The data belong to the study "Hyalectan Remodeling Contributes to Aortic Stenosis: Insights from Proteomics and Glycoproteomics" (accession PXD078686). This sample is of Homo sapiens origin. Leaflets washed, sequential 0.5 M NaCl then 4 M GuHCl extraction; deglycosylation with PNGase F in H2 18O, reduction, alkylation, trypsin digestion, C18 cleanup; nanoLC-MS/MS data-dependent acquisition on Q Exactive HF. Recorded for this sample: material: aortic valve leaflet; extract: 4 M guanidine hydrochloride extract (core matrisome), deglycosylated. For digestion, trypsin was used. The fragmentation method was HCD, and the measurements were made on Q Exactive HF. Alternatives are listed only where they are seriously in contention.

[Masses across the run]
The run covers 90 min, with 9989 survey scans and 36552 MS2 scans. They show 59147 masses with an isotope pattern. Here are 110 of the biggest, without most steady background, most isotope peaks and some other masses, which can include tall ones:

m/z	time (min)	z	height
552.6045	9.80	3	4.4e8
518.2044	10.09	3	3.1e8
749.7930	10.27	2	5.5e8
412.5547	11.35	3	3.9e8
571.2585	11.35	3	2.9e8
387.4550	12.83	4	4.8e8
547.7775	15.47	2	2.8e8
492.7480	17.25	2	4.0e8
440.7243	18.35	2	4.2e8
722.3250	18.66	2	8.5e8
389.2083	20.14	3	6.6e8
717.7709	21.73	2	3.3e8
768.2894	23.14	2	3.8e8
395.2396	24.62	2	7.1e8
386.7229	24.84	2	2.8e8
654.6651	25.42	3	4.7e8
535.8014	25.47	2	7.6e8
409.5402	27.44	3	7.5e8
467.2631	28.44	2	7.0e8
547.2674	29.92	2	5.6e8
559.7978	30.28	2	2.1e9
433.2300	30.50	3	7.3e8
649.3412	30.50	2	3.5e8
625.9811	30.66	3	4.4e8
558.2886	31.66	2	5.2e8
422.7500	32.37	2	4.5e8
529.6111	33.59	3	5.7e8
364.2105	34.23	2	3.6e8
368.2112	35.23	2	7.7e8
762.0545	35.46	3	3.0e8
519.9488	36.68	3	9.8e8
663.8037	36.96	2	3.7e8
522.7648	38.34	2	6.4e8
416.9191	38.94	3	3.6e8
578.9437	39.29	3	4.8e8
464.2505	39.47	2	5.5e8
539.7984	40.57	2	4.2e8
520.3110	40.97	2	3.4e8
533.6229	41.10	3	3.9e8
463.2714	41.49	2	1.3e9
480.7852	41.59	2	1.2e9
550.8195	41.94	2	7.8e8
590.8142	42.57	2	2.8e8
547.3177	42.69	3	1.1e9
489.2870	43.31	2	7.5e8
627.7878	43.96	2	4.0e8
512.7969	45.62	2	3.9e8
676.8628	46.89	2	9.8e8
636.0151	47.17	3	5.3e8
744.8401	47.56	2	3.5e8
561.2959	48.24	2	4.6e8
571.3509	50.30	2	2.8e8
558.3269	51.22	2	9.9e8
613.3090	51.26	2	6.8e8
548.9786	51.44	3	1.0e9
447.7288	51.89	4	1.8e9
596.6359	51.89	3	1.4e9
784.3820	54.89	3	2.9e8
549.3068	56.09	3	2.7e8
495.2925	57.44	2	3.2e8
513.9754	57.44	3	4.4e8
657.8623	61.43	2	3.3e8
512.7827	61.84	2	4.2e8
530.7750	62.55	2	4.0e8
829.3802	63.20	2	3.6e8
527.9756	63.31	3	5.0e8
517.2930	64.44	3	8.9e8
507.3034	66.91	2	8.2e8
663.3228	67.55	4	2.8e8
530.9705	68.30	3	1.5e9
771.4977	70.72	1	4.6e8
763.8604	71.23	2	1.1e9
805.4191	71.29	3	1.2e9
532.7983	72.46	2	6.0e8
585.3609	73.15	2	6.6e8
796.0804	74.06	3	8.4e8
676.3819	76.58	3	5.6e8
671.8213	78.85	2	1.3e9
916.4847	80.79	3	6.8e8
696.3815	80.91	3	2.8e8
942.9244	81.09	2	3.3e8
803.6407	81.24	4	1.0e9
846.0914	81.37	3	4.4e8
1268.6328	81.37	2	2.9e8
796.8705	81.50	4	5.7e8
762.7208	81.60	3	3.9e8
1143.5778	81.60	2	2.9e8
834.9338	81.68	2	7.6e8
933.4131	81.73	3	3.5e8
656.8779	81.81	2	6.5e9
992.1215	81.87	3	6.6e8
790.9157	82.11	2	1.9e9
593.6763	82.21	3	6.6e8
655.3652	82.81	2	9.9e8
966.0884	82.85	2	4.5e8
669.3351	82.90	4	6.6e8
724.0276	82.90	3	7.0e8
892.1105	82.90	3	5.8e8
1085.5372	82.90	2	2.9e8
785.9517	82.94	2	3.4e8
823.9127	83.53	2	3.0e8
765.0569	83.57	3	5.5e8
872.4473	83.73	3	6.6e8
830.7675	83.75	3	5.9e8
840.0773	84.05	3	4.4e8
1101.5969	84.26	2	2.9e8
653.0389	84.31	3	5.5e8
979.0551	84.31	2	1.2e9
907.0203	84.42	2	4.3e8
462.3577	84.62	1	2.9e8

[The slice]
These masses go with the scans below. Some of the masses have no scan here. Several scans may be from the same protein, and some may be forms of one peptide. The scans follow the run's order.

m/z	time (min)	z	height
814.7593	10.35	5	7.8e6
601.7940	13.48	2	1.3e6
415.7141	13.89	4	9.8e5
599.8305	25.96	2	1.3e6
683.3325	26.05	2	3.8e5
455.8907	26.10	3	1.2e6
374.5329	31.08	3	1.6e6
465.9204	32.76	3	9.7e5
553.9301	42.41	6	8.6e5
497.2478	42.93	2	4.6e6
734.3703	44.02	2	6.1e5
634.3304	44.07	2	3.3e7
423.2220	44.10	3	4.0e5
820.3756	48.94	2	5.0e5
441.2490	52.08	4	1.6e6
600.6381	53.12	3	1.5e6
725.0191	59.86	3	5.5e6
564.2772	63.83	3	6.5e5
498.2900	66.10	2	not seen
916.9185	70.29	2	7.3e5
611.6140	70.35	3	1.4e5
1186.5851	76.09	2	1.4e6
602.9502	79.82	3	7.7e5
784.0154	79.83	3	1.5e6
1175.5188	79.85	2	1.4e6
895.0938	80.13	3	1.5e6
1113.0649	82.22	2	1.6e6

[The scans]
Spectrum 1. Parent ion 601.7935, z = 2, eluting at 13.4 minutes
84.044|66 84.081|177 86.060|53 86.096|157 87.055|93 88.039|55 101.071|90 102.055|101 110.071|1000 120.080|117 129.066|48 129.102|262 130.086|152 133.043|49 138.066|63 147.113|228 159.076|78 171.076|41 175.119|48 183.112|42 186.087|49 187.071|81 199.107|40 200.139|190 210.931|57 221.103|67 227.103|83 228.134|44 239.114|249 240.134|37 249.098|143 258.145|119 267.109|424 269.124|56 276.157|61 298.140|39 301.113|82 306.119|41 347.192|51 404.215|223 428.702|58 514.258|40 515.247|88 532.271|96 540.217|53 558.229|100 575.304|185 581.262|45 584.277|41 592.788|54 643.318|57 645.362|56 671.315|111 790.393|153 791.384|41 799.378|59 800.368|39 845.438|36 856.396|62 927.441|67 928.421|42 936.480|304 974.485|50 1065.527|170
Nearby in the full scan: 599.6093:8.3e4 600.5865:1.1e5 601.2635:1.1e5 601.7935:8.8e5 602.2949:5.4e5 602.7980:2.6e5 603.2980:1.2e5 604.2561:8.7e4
Candidate sequences:
1. HEGSFIQGAEK	0.99
From: Complement component C6 (C6, P13671)
Peak identities:
147.113	y1
276.157	y2
347.192	y3
404.215	y4
532.271	y5
645.362	y6
936.480	y9
1065.527	y10
267.109	b2
558.229	b5
671.315	b6
799.378	b7
856.396	b8
428.702	b8 2+
927.441	b9
129.102	y1-H2O
130.086	y1-NH3
258.145	y2-H2O
514.258	y5-H2O
515.247	y5-NH3
249.098	b2-H2O
306.119	b3-H2O
540.217	b5-H2O
239.114	a2
643.318	a6
592.788	prec-H2O 2+
129.066	internal-GA
159.076	internal-EG-CO
186.087	internal-QG
187.071	internal-EG
84.044	immonium E-H2O
84.081	immonium K-NH3
86.096	immonium L/I
101.071	immonium Q
102.055	immonium E
110.071	immonium H
120.080	immonium F

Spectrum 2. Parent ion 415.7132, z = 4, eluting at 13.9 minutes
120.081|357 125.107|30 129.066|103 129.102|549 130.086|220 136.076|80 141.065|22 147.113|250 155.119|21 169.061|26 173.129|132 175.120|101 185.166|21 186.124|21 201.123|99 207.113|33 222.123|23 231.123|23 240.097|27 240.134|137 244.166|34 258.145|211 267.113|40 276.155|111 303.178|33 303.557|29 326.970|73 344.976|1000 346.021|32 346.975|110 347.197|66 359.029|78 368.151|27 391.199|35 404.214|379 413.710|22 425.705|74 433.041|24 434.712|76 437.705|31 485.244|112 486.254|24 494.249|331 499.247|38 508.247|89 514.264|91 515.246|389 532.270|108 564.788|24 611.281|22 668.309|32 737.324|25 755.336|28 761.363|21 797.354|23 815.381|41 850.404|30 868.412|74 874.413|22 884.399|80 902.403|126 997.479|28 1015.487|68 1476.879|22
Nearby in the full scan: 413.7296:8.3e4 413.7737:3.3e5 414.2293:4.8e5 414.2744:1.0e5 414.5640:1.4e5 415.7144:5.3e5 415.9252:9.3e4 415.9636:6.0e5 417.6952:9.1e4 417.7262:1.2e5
Relative to scan 1, this peptide measures about 457.25 Da heavier. The peaks in common include that scan's y1, y2, y3, y4 and y5. Shifted by that mass: that scan's b5 to 1015.487 (b9 here).
Candidate sequences:
1. LSEKHEGSFIQGAEK	0.99
From: Complement component C6 (C6, P13671)
Peak identities:
147.113	y1
276.155	y2
347.197	y3
404.214	y4
532.270	y5
201.123	b2
391.199	b7 2+
868.412	b8
434.712	b8 2+
1015.487	b9
508.247	b9 2+
564.788	b10 2+
129.102	y1-H2O
130.086	y1-NH3
258.145	y2-H2O
514.264	y5-H2O
515.246	y5-NH3
850.404	b8-H2O
425.705	b8-H2O 2+
997.479	b9-H2O
499.247	b9-H2O 2+
173.129	a2
129.066	internal-GA
120.081	immonium F

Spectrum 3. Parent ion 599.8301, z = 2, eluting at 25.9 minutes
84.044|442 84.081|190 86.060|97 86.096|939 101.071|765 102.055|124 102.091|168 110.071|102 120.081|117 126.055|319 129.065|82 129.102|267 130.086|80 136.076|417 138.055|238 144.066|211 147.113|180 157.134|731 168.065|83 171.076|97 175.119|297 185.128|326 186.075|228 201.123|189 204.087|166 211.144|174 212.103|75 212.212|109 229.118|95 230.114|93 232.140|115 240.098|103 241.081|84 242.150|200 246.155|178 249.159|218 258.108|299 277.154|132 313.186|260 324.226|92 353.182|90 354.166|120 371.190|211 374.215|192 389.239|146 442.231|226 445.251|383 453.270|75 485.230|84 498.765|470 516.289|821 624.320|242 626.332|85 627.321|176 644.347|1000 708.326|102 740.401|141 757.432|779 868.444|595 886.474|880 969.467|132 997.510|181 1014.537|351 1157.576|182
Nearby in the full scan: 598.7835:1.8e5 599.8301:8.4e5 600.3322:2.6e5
Candidate sequences:
1. ALQELQAAQAR	0.99
From: KN motif and ankyrin repeat domain-containing protein 2 (KANK2, Q63ZY3)
Peak identities:
175.119	y1
246.155	y2
374.215	y3
445.251	y4
516.289	y5
644.347	y6
757.432	y7
886.474	y8
1014.537	y9
185.128	b2
313.186	b3
442.231	b4
627.321	y6-NH3
740.401	y7-NH3
997.510	y9-NH3
498.765	y9-H2O 2+
157.134	a2
230.114	internal-QE-CO
240.098	internal-QE-H2O
242.150	internal-LQ
258.108	internal-QE
353.182	internal-LQE-H2O
371.190	internal-LQE
84.044	immonium E-H2O
86.096	immonium L/I
101.071	immonium Q
102.055	immonium E

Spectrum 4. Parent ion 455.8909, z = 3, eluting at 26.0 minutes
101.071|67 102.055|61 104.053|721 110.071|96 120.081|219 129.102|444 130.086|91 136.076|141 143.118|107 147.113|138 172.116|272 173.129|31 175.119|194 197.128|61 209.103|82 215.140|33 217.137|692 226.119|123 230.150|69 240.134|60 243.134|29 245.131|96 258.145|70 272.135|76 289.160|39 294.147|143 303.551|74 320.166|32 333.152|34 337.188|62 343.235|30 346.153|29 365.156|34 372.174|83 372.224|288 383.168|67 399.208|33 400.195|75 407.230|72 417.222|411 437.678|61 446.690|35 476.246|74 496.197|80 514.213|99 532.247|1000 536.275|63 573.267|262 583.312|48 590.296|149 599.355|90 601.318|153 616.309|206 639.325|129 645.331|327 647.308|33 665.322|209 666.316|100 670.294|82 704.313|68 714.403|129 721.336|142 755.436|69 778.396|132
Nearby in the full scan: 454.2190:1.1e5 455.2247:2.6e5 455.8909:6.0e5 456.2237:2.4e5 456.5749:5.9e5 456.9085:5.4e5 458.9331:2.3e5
Candidate sequences:
1. KEAFNMIDQNR	0.99
From: Myosin regulatory light chain 12A (MYL12A, P19105) (or a close relative)
Peak identities:
175.119	y1
289.160	y2
417.222	y3
532.247	y4
645.331	y5
258.145	b2
476.246	b4
590.296	b5
721.336	b6
272.135	y2-NH3
399.208	y3-H2O
400.195	y3-NH3
240.134	b2-H2O
573.267	b5-NH3
704.313	b6-NH3
230.150	a2
217.137	internal-MI-CO
245.131	internal-MI
101.071	immonium Q
102.055	immonium E
104.053	immonium M
120.081	immonium F

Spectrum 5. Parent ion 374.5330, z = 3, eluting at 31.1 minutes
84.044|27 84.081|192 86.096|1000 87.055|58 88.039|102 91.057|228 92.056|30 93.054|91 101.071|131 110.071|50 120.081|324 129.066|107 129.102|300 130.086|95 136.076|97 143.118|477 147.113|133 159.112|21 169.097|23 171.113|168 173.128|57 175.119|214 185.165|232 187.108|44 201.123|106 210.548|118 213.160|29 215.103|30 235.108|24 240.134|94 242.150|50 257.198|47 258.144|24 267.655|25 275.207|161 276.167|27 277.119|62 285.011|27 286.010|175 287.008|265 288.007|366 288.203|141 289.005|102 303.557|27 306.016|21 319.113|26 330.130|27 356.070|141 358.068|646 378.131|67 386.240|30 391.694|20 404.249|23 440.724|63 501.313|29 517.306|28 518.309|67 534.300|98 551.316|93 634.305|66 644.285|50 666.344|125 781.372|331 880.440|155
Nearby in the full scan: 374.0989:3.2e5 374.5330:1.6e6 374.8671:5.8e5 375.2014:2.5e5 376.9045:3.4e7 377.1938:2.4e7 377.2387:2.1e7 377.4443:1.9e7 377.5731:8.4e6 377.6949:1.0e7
Candidate sequences:
1. AGLVDDFEKK	0.99
From: ATP synthase peripheral stalk subunit d, mitochondrial (ATP5PD, O75947)
Peak identities:
147.113	y1
275.207	y2
404.249	y3
551.316	y4
666.344	y5
781.372	y6
880.440	y7
440.724	y7 2+
129.066	b2
242.150	b3
129.102	y1-H2O
130.086	y1-NH3
257.198	y2-H2O
386.240	y3-H2O
101.071	a2
330.130	internal-VDD
378.131	internal-DDF
84.044	immonium E-H2O
84.081	immonium K-NH3
86.096	immonium L/I
88.039	immonium D
120.081	immonium F

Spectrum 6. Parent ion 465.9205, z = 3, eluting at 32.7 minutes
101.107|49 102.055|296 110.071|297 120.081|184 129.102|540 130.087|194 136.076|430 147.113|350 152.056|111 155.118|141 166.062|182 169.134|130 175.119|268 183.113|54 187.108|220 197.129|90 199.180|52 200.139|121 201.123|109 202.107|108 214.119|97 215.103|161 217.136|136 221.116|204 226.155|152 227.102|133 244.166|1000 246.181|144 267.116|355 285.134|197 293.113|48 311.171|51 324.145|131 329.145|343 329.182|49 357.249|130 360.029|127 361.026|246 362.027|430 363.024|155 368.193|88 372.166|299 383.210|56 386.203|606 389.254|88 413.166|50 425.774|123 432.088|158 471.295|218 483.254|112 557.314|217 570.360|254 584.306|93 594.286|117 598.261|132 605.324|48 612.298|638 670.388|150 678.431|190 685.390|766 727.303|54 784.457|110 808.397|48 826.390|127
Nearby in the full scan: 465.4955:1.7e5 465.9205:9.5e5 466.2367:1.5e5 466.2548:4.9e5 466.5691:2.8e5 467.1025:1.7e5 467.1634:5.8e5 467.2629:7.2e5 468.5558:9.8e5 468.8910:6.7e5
Candidate sequences:
1. KAEGPEVDVNLPK	0.99
From: Neuroblast differentiation-associated protein AHNAK (AHNAK, Q09666)
Peak identities:
147.113	y1
244.166	y2
357.249	y3
471.295	y4
570.360	y5
685.390	y6
784.457	y7
200.139	b2
329.182	b3
386.203	b4
483.254	b5
612.298	b6
826.390	b8
129.102	y1-H2O
130.087	y1-NH3
226.155	y2-H2O
183.113	b2-NH3
311.171	b3-H2O
368.193	b4-H2O
594.286	b6-H2O
101.107	a1
584.306	a6
329.145	internal-DVN
413.166	internal-EGPE
102.055	immonium E

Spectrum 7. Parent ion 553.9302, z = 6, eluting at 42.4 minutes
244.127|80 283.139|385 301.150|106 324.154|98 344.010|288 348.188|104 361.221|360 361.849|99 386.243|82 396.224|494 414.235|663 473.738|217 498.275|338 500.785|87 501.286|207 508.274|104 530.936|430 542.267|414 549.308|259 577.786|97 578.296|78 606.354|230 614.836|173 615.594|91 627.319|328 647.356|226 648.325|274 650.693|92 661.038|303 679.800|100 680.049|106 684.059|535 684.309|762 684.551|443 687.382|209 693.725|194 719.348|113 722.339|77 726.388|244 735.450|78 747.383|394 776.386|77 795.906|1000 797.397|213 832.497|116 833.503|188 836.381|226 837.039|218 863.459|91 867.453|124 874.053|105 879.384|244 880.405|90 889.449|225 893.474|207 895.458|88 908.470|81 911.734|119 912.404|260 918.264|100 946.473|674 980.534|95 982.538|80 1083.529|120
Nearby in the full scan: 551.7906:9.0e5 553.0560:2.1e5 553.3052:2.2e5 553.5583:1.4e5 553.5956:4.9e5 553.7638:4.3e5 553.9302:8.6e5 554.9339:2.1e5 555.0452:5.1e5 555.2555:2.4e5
Candidate sequences:
1. AVGDKLPECEADDGCPKPPEIAHGYVEHSVR	0.90
From: Haptoglobin (HP, P00738)
Peak identities:
361.221	y3
498.275	y4
627.319	y5
726.388	y6
889.449	y7
946.473	y8
473.738	y8 2+
1083.529	y9
542.267	y9 2+
361.849	y9 3+
577.786	y10 2+
747.383	y13 2+
795.906	y14 2+
530.936	y14 3+
908.470	y16 2+
837.039	y23 3+
912.404	y25 3+
722.339	b21 3+
301.150	internal-GDK
324.154	internal-PPE
414.235	internal-GDKL
508.274	internal-PPEIA

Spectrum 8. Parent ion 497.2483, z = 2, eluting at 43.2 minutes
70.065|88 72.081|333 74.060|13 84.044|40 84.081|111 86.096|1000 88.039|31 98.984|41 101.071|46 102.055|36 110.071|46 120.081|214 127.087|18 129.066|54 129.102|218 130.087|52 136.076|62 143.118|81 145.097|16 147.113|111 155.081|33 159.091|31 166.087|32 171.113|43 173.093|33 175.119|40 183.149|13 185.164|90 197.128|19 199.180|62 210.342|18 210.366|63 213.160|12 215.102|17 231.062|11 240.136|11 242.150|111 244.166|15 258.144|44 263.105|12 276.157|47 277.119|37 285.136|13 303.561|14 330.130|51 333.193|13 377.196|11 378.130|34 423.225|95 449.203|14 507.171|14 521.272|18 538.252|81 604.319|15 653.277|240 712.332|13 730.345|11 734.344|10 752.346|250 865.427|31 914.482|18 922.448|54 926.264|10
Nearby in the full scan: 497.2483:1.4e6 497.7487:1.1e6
Relative to scan 5, the neutral mass is about 128.10 Da lighter. Recurring here: scan 5's b2, b3 and y1. Moved by the same mass: scan 5's y3 to 276.157 (y2 here), y4 to 423.225 (y3 here), y5 to 538.252 (y4 here), y6 to 653.277 (y5 here), y7 to 752.346 (y6 here).
Candidate sequences:
1. AGLVDDFEK	0.99
From: ATP synthase peripheral stalk subunit d, mitochondrial (ATP5PD, O75947)
Peak identities:
147.113	y1
276.157	y2
423.225	y3
538.252	y4
653.277	y5
752.346	y6
865.427	y7
922.448	y8
129.066	b2
242.150	b3
129.102	y1-H2O
130.087	y1-NH3
258.144	y2-H2O
101.071	a2
143.118	internal-GL-CO
171.113	internal-GL
185.164	internal-LV-CO
213.160	internal-LV
215.102	internal-VD
231.062	internal-DD
263.105	internal-DF
277.119	internal-FE
330.130	internal-VDD
378.130	internal-DDF
507.171	internal-DDFE
72.081	immonium V
84.044	immonium E-H2O
84.081	immonium K-NH3
86.096	immonium L/I
88.039	immonium D
102.055	immonium E
120.081	immonium F

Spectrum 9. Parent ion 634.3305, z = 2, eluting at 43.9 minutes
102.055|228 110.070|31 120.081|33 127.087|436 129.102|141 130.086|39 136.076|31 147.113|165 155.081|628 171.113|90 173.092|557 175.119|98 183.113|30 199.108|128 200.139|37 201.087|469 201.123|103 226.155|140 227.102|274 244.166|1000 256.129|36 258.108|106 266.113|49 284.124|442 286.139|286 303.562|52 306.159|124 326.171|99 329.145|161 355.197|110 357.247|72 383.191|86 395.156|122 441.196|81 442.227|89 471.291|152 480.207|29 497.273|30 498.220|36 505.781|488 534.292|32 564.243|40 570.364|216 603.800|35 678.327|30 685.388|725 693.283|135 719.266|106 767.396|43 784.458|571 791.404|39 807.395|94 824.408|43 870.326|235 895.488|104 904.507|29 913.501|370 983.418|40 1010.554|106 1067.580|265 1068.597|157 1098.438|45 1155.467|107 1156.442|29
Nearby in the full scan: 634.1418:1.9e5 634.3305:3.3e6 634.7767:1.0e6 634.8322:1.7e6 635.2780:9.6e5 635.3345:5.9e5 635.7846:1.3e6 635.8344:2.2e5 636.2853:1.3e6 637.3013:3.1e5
Against scan 6, the neutral mass is about 128.09 Da lighter. Shared peaks include that scan's y1, y2, y3, y4, y5, y6 and y7. Moved by the same mass: that scan's b3 to 201.087 (b2 here), b4 to 258.108 (b3 here).
Candidate sequences:
1. AEGPEVDVNLPK	0.99
From: Neuroblast differentiation-associated protein AHNAK (AHNAK, Q09666)
Peak identities:
147.113	y1
244.166	y2
357.247	y3
471.291	y4
570.364	y5
685.388	y6
784.458	y7
913.501	y8
1010.554	y9
505.781	y9 2+
1067.580	y10
534.292	y10 2+
201.087	b2
258.108	b3
129.102	y1-H2O
130.086	y1-NH3
226.155	y2-H2O
895.488	y8-H2O
173.092	a2
127.087	internal-GP-CO
155.081	internal-GP
199.108	internal-PE-CO
227.102	internal-PE
266.113	internal-EGP-H2O
284.124	internal-EGP
326.171	internal-PEV
329.145	internal-DVN
383.191	internal-GPEV
441.196	internal-PEVD
442.227	internal-DVNL
102.055	immonium E

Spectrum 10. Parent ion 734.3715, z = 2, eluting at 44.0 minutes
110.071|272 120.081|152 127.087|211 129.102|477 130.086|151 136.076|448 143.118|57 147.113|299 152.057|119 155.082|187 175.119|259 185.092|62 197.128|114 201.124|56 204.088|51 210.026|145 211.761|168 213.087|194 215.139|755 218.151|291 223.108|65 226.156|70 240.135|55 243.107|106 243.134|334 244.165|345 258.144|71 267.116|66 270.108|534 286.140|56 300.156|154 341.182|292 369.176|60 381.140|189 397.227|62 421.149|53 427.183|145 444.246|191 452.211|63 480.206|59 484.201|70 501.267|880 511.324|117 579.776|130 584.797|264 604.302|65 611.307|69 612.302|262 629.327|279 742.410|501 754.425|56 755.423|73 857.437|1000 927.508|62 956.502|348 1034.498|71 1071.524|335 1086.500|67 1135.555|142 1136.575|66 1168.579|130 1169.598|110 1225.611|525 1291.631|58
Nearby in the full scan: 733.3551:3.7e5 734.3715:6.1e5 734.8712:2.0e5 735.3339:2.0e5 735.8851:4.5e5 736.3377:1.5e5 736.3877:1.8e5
Candidate sequences:
1. LEGPDVDLQGPEAK	0.99
From: Neuroblast differentiation-associated protein AHNAK (AHNAK, Q09666)
Peak identities:
147.113	y1
218.151	y2
444.246	y4
501.267	y5
629.327	y6
742.410	y7
857.437	y8
956.502	y9
1071.524	y10
1168.579	y11
584.797	y11 2+
1225.611	y12
243.134	b2
300.156	b3
611.307	b6
129.102	y1-H2O
130.086	y1-NH3
201.124	y2-NH3
612.302	y6-NH3
604.302	y12-H2O 2+
215.139	a2
127.087	internal-GP-CO
155.082	internal-GP
185.092	internal-PD-CO
213.087	internal-PD
270.108	internal-GPD
369.176	internal-GPDV
427.183	internal-PDVD

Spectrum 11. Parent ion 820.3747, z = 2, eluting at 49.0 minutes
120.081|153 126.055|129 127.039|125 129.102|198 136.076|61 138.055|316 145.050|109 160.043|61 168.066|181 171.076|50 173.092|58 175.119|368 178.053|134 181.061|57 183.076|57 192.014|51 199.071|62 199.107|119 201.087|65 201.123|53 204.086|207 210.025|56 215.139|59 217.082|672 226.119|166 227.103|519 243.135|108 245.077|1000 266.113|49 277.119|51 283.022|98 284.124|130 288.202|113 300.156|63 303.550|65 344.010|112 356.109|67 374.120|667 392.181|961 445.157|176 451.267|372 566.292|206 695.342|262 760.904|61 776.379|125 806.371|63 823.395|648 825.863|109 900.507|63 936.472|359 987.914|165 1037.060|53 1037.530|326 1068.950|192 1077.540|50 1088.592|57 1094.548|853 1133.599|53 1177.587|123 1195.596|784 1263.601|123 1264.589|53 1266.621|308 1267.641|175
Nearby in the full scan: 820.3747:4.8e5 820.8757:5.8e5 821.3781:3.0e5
Candidate sequences:
1. DEEATGTIQEDYLR	0.99
From: Myosin regulatory light chain 12A (MYL12A, P19105) (or a close relative)
Peak identities:
175.119	y1
288.202	y2
451.267	y3
566.292	y4
695.342	y5
823.395	y6
936.472	y7
1037.530	y8
1094.548	y9
1195.596	y10
1266.621	y11
245.077	b2
374.120	b3
445.157	b4
806.371	y6-NH3
1177.587	y10-H2O
356.109	b3-H2O
217.082	a2
173.092	internal-AT
183.076	internal-EA-H2O
201.087	internal-EA
215.139	internal-TI
392.181	internal-DYL
136.076	immonium Y

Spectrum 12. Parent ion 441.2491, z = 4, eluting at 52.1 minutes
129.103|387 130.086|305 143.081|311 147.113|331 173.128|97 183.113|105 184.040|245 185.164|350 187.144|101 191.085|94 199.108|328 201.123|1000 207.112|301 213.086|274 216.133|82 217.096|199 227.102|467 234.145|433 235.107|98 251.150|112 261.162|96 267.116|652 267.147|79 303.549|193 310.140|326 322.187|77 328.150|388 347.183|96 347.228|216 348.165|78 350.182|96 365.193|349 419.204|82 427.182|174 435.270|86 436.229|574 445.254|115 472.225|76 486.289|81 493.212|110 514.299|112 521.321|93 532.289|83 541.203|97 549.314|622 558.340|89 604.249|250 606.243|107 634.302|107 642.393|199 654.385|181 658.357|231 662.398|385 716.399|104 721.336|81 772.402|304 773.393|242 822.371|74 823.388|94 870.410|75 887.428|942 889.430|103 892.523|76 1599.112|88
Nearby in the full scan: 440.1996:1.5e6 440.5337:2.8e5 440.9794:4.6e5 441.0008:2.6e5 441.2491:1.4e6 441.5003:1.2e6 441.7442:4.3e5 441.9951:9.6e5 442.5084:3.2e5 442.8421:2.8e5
Candidate sequences: no confident match

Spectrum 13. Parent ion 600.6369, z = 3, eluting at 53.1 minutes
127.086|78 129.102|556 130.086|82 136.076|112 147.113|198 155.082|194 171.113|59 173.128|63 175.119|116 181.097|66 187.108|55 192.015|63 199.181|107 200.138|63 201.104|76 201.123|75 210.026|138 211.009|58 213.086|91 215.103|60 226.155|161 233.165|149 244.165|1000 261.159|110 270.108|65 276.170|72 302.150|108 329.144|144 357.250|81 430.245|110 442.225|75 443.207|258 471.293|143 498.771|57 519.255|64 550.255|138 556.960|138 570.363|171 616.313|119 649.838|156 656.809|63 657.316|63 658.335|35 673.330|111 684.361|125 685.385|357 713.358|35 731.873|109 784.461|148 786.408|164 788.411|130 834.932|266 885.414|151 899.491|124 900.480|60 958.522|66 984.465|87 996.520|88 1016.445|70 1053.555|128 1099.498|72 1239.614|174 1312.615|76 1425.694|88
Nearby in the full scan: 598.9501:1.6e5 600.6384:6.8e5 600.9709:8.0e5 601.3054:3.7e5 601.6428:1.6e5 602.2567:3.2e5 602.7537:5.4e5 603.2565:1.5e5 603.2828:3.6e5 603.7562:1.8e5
Candidate sequences:
1. MPGFKGEGPDVDVNLPK	0.99
From: Neuroblast differentiation-associated protein AHNAK (AHNAK, Q09666)
Peak identities:
147.113	y1
244.165	y2
357.250	y3
471.293	y4
570.363	y5
685.385	y6
784.461	y7
899.491	y8
498.771	y9 2+
1053.555	y10
1239.614	y12
684.361	y13 2+
786.408	y15 2+
834.932	y16 2+
556.960	y16 3+
1016.445	b10
129.102	y1-H2O
130.086	y1-NH3
226.155	y2-H2O
201.104	a2
127.086	internal-PG-CO
155.082	internal-PG
187.108	internal-DV-CO
213.086	internal-PD
215.103	internal-DV
270.108	internal-GPD
276.170	internal-FK
302.150	internal-PGF
329.144	internal-DVN
430.245	internal-PGFK
616.313	internal-PGFKGE

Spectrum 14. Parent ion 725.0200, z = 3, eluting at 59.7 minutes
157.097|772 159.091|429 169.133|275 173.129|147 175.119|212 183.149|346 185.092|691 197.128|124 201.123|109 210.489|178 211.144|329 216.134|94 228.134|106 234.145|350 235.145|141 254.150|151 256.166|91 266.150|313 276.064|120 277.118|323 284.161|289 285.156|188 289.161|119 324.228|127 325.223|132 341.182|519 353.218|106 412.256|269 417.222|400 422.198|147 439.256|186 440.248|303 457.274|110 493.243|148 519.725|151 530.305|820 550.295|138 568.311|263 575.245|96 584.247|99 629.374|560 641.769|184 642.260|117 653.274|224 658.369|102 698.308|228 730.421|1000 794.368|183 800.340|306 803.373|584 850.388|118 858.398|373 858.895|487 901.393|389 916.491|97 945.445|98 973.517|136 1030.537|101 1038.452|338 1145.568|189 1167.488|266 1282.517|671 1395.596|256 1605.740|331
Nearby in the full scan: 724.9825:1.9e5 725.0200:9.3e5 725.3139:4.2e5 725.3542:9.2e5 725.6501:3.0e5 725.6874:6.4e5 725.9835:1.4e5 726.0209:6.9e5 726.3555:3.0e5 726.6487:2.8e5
Candidate sequences:
1. SPVGVQPILN(deam)EHTFC(cam)AGMSK	0.99
From: Haptoglobin (HP, P00738)
Peak identities:
234.145	y2
493.243	y5
653.274	y6
800.340	y7
901.393	y8
1038.452	y9
519.725	y9 2+
1167.488	y10
584.247	y10 2+
1282.517	y11
641.769	y11 2+
1395.596	y12
698.308	y12 2+
1605.740	y14
803.373	y14 2+
945.445	y17 2+
185.092	b2
284.161	b3
341.182	b4
440.248	b5
568.311	b6
216.134	y2-H2O
575.245	y10-H2O 2+
794.368	y14-H2O 2+
858.398	y15-H2O 2+
858.895	y15-NH3 2+
266.150	b3-H2O
550.295	b6-H2O
157.097	a2
256.166	a3
412.256	a5
169.133	internal-PV-CO
183.149	internal-PI-CO
197.128	internal-PV
211.144	internal-PI
228.134	internal-VQ
254.150	internal-PVG
285.156	internal-GVQ
324.228	internal-PIL
353.218	internal-PVGV
439.256	internal-PILN(deam)

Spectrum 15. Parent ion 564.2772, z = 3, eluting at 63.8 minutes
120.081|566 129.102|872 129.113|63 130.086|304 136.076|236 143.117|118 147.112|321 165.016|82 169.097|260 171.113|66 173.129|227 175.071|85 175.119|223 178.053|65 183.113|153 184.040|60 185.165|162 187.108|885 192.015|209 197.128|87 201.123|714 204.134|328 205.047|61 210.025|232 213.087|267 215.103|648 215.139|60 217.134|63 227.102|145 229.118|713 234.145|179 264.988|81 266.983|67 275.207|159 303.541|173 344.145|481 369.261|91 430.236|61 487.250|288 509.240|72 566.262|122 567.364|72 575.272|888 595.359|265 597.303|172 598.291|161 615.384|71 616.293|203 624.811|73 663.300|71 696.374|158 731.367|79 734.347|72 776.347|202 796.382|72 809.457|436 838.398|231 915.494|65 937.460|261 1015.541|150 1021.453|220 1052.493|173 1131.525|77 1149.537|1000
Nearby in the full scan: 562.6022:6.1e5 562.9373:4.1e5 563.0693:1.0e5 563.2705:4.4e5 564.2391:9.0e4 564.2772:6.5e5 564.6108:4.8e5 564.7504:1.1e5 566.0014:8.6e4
Candidate sequences:
1. VDVEVPDVSLEGPEGK and a sodium ion in place of a proton (+21.982 Da), position not fixed by the fragments	0.90
From: Neuroblast differentiation-associated protein AHNAK (AHNAK, Q09666)
Peak identities:
147.112	y1
204.134	y2
430.236	y4
487.250	y5
616.293	y6
915.494	y9
1052.493	y10
1149.537	y11
575.272	y11 2+
624.811	y12 2+
796.382	y15 2+
215.103	b2
776.347	b7
129.102	y1-H2O
130.086	y1-NH3
598.291	y6-H2O
1131.525	y11-H2O
566.262	y11-H2O 2+
187.108	a2
344.145	internal-DVE
663.300	internal-PD(na)VSLE

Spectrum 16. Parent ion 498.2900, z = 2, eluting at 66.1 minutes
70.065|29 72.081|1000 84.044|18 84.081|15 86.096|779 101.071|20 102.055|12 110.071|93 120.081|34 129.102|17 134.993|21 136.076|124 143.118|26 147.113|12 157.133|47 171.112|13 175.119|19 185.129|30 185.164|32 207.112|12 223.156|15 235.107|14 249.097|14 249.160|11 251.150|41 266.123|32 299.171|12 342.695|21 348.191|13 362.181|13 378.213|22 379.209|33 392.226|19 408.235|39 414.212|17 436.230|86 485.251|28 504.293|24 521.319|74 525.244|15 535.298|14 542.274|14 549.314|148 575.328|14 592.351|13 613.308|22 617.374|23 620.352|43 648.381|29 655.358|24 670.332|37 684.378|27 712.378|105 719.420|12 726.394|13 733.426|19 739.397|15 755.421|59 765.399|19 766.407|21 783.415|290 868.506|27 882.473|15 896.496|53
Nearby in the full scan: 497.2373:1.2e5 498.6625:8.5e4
Candidate sequences:
1. FSLRLFGR	0.85
From: Isoform 5 of Myocardial zonula adherens protein (MYZAP, P0CAP1-5)
Peak identities:
175.119	y1
379.209	y3
235.107	b2
348.191	b3
504.293	b4
617.374	b5
362.181	y3-NH3
207.112	a2
86.096	immonium L/I
120.081	immonium F

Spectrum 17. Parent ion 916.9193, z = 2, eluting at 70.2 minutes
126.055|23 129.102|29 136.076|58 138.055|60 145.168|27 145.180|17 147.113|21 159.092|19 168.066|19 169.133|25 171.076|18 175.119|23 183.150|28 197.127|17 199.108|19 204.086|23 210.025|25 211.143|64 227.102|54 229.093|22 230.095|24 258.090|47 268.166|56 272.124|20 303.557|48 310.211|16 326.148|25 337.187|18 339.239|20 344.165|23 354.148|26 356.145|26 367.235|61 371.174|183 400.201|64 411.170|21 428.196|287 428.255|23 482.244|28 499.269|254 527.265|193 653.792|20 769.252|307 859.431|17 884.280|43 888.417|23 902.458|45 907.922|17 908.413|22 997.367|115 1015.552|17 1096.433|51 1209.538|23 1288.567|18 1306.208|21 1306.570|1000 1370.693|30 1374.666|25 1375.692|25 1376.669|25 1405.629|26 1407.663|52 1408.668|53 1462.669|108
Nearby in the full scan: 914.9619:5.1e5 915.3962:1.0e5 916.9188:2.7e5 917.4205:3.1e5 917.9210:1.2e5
Candidate sequences:
1. C(cam)PLGVPLVLDGC(cam)GC(cam)C(cam)R	0.99
From: CCN family member 5 (CCN5, O76076)
Peak identities:
175.119	y1
769.252	y6
884.280	y7
997.367	y8
1096.433	y9
1306.570	y11
653.792	y11 2+
1405.629	y12
1462.669	y13
258.090	b2
371.174	b3
428.196	b4
527.265	b5
1288.567	y11-H2O
230.095	a2
400.201	a4
499.269	a5
907.922	prec-H2O 2+
908.413	prec-NH3 2+
169.133	internal-VP-CO
183.150	internal-PL-CO
197.127	internal-VP
211.143	internal-PL
268.166	internal-PLG
310.211	internal-VPL
367.235	internal-PLGV

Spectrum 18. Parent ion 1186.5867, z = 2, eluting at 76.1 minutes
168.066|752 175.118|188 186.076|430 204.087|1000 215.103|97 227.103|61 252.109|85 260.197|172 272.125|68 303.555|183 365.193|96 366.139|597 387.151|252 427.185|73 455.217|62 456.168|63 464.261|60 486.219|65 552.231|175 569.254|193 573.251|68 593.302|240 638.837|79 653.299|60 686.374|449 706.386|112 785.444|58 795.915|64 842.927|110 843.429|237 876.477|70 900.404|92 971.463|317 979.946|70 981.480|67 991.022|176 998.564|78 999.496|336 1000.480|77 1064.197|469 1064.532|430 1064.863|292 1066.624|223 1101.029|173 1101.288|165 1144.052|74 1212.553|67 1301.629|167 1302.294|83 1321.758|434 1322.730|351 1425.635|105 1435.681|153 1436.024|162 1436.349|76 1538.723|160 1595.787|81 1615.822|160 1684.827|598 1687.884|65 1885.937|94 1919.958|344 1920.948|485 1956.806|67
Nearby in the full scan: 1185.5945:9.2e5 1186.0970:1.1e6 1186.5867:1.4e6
Candidate sequences:
1. GDVDVSLPEVEGEMKVPDVDIK as its M+2 isotope	0.80
From: Neuroblast differentiation-associated protein AHNAK (AHNAK, Q09666), if the peptide is right
Peak identities:
260.197	y2
686.374	y6
785.444	y7
842.927	y15 2+
272.125	b3
387.151	b4
486.219	b5
573.251	b6
1684.827	b16
843.429	y15 2+ iso1

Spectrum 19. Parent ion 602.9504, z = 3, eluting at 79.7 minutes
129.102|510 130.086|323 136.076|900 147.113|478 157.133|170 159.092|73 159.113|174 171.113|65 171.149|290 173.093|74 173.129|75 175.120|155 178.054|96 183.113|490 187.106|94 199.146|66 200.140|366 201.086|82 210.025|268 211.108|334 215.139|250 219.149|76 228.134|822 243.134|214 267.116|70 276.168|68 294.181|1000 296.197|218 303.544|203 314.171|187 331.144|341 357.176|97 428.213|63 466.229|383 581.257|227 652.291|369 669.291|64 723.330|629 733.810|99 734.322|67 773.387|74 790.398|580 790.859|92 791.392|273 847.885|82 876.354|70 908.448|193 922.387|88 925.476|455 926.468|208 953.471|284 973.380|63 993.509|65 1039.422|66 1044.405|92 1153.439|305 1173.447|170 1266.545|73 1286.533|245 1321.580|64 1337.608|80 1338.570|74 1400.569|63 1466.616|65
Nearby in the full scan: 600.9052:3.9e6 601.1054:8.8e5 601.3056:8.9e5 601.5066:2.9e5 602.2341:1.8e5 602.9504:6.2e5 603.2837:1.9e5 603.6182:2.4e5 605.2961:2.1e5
Candidate sequences: no confident match

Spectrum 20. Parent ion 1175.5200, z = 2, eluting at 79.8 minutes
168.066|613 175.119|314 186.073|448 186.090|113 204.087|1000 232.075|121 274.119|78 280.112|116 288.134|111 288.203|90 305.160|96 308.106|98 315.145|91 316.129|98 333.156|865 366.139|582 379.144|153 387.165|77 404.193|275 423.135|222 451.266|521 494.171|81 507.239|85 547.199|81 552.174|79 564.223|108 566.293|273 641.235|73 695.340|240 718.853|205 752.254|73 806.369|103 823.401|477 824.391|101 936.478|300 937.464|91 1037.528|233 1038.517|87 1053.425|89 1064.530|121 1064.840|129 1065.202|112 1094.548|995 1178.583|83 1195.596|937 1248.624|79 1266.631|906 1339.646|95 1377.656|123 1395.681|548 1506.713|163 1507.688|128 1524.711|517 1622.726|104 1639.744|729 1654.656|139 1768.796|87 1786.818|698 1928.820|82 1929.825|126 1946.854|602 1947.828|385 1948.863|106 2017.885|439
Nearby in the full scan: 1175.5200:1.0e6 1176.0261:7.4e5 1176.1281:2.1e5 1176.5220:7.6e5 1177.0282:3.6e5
Relative to scan 11, this peptide measures about 710.29 Da heavier. The peaks in common include scan 11's y4, y5, y6, y7, y8, y9, y10 and y11.
Candidate sequences:
1. NAFAC(cam)FDEEATGTIQEDYLR	0.99
From: Myosin regulatory light chain 12A (MYL12A, P19105) (or a close relative)
Peak identities:
175.119	y1
288.203	y2
451.266	y3
566.293	y4
695.340	y5
823.401	y6
936.478	y7
1037.528	y8
1094.548	y9
1195.596	y10
1266.631	y11
1395.681	y12
1524.711	y13
1639.744	y14
1786.818	y15
1946.854	y16
2017.885	y17
333.156	b3
404.193	b4
564.223	b5
806.369	y6-NH3
1248.624	y11-H2O
1377.656	y12-H2O
1506.713	y13-H2O
1507.688	y13-NH3
1622.726	y14-NH3
1768.796	y15-H2O
1928.820	y16-H2O
1929.825	y16-NH3
315.145	b3-H2O
316.129	b3-NH3
387.165	b4-NH3
547.199	b5-NH3
305.160	a3
232.075	internal-AC(cam)
280.112	internal-C(cam)F-CO
308.106	internal-C(cam)F
379.144	internal-FAC(cam)
423.135	internal-C(cam)FD
494.171	internal-AC(cam)FD
552.174	internal-C(cam)FDE

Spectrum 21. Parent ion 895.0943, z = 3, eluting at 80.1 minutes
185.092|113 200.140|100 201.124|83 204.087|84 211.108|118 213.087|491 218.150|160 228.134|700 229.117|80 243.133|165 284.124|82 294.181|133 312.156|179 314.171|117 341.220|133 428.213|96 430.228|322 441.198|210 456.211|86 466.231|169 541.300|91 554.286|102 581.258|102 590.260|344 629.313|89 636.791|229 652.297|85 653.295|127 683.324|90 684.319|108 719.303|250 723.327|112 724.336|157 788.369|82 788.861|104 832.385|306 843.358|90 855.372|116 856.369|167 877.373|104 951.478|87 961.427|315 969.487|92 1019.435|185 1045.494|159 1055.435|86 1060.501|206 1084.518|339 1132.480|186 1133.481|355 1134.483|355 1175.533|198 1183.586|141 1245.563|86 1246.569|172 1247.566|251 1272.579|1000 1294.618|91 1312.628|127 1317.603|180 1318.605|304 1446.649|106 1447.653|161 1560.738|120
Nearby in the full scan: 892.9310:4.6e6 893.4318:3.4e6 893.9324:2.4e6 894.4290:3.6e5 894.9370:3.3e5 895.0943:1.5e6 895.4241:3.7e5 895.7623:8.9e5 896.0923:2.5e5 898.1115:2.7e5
Candidate sequences:
1. LEGDLTGPSVDVEVPDVELEC(cam)PDAK	0.99
From: Neuroblast differentiation-associated protein AHNAK (AHNAK, Q09666)
Peak identities:
218.150	y2
430.228	y4
590.260	y5
719.303	y6
832.385	y7
961.427	y8
1060.501	y9
1175.533	y10
1272.579	y11
636.791	y11 2+
243.133	b2
629.313	b6
969.487	b10
1084.518	b11
1183.586	b12
1312.628	b13
200.140	y2-H2O
201.124	y2-NH3
951.478	b10-H2O
1294.618	b13-H2O
284.124	internal-PDA
312.156	internal-VPD
314.171	internal-VDV
441.198	internal-EVPD
554.286	internal-PDVEL
683.324	internal-PDVELE

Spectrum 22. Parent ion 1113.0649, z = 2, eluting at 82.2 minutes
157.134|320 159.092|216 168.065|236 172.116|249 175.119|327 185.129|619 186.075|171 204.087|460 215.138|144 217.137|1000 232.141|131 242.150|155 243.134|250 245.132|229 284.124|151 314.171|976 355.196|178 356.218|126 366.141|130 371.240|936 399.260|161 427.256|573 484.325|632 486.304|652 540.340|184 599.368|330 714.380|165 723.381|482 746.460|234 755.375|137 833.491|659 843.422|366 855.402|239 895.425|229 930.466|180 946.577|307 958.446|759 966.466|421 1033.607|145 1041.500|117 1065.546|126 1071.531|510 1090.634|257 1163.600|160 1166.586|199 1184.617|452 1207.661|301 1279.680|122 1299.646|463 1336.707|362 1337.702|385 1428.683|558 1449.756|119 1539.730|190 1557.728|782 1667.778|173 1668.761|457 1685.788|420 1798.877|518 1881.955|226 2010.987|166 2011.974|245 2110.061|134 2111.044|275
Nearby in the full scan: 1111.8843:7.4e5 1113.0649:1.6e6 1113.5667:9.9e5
Candidate sequences:
1. ALEILQEEDLIDEDDIPVR	0.99
From: Complement C4-B (C4B, P0C0L5) (or a close relative)
Peak identities:
175.119	y1
371.240	y3
484.325	y4
714.380	y6
843.422	y7
958.446	y8
1071.531	y9
1184.617	y10
1299.646	y11
1428.683	y12
1557.728	y13
1685.788	y14
1798.877	y15
185.129	b2
314.171	b3
427.256	b4
540.340	b5
1539.730	y13-H2O
1667.778	y14-H2O
1668.761	y14-NH3
157.134	a2
399.260	a4
215.138	internal-LE-CO
242.150	internal-LQ
243.134	internal-LE
356.218	internal-LEI

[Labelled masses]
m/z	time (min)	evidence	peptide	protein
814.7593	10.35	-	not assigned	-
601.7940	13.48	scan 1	HEGSFIQGAEK	C6
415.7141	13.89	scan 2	LSEKHEGSFIQGAEK	C6
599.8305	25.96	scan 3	ALQELQAAQAR	KANK2
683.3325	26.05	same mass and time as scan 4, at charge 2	KEAFNMIDQNR	MYL12A (or a close relative)
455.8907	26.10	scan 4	KEAFNMIDQNR	MYL12A (or a close relative)
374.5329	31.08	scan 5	AGLVDDFEKK	ATP5PD
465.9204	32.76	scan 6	KAEGPEVDVNLPK	AHNAK
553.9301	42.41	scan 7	AVGDKLPECEADDGCPKPPEIAHGYVEHSVR	HP
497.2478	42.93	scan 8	AGLVDDFEK	ATP5PD
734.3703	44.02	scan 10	LEGPDVDLQGPEAK	AHNAK
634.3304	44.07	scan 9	AEGPEVDVNLPK	AHNAK
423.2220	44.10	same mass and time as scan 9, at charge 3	AEGPEVDVNLPK	AHNAK
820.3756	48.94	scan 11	DEEATGTIQEDYLR	MYL12A (or a close relative)
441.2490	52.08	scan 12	not assigned	-
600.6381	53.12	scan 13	MPGFKGEGPDVDVNLPK	AHNAK
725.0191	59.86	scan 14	SPVGVQPILN(deam)EHTFC(cam)AGMSK	HP
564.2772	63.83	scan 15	VDVEVPDVSLEGPEGK with a sodium ion in place of a proton (+21.982 Da); the site is not settled	AHNAK
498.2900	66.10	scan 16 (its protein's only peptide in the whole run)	FSLRLFGR	MYZAP (rests on one peptide)
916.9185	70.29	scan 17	C(cam)PLGVPLVLDGC(cam)GC(cam)C(cam)R	CCN5
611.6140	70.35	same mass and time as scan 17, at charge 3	C(cam)PLGVPLVLDGC(cam)GC(cam)C(cam)R	CCN5
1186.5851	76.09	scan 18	GDVDVSLPEVEGEMKVPDVDIK as its M+2 isotope (uncertain)	AHNAK, if the peptide is right
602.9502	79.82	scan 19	not assigned	-
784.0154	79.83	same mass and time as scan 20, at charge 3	NAFAC(cam)FDEEATGTIQEDYLR	MYL12A (or a close relative)
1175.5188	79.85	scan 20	NAFAC(cam)FDEEATGTIQEDYLR	MYL12A (or a close relative)
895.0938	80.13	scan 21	LEGDLTGPSVDVEVPDVELEC(cam)PDAK	AHNAK
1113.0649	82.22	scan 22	ALEILQEEDLIDEDDIPVR	C4B (or a close relative)

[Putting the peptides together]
- Scans 1 and 2: 2 peptides of Complement component C6 (C6, P13671). These scans cover residues 425-439 of its 934 residues.
- Scans 4, 11 and 20: 3 peptides of Myosin regulatory light chain 12A (MYL12A, P19105). These scans cover residues 34-44 and 104-123 of its 171 residues. Each could also come from a close relative.
- Scans 5 and 8: 2 peptides of ATP synthase peripheral stalk subunit d, mitochondrial (ATP5PD, O75947). These scans cover residues 64-73 of its 161 residues.
- Scans 6, 9, 10, 13, 15 and 21: 6 peptides of Neuroblast differentiation-associated protein AHNAK (AHNAK, Q09666). These scans cover residues 763-775, 1290-1305, 2142-2166, 2776-2792 and 5217-5230 of its 5890 residues. Scan 18 may belong here too.
- Scans 7 and 14: 2 peptides of Haptoglobin (HP, P00738). These scans cover residues 78-108 and 326-345 of its 406 residues.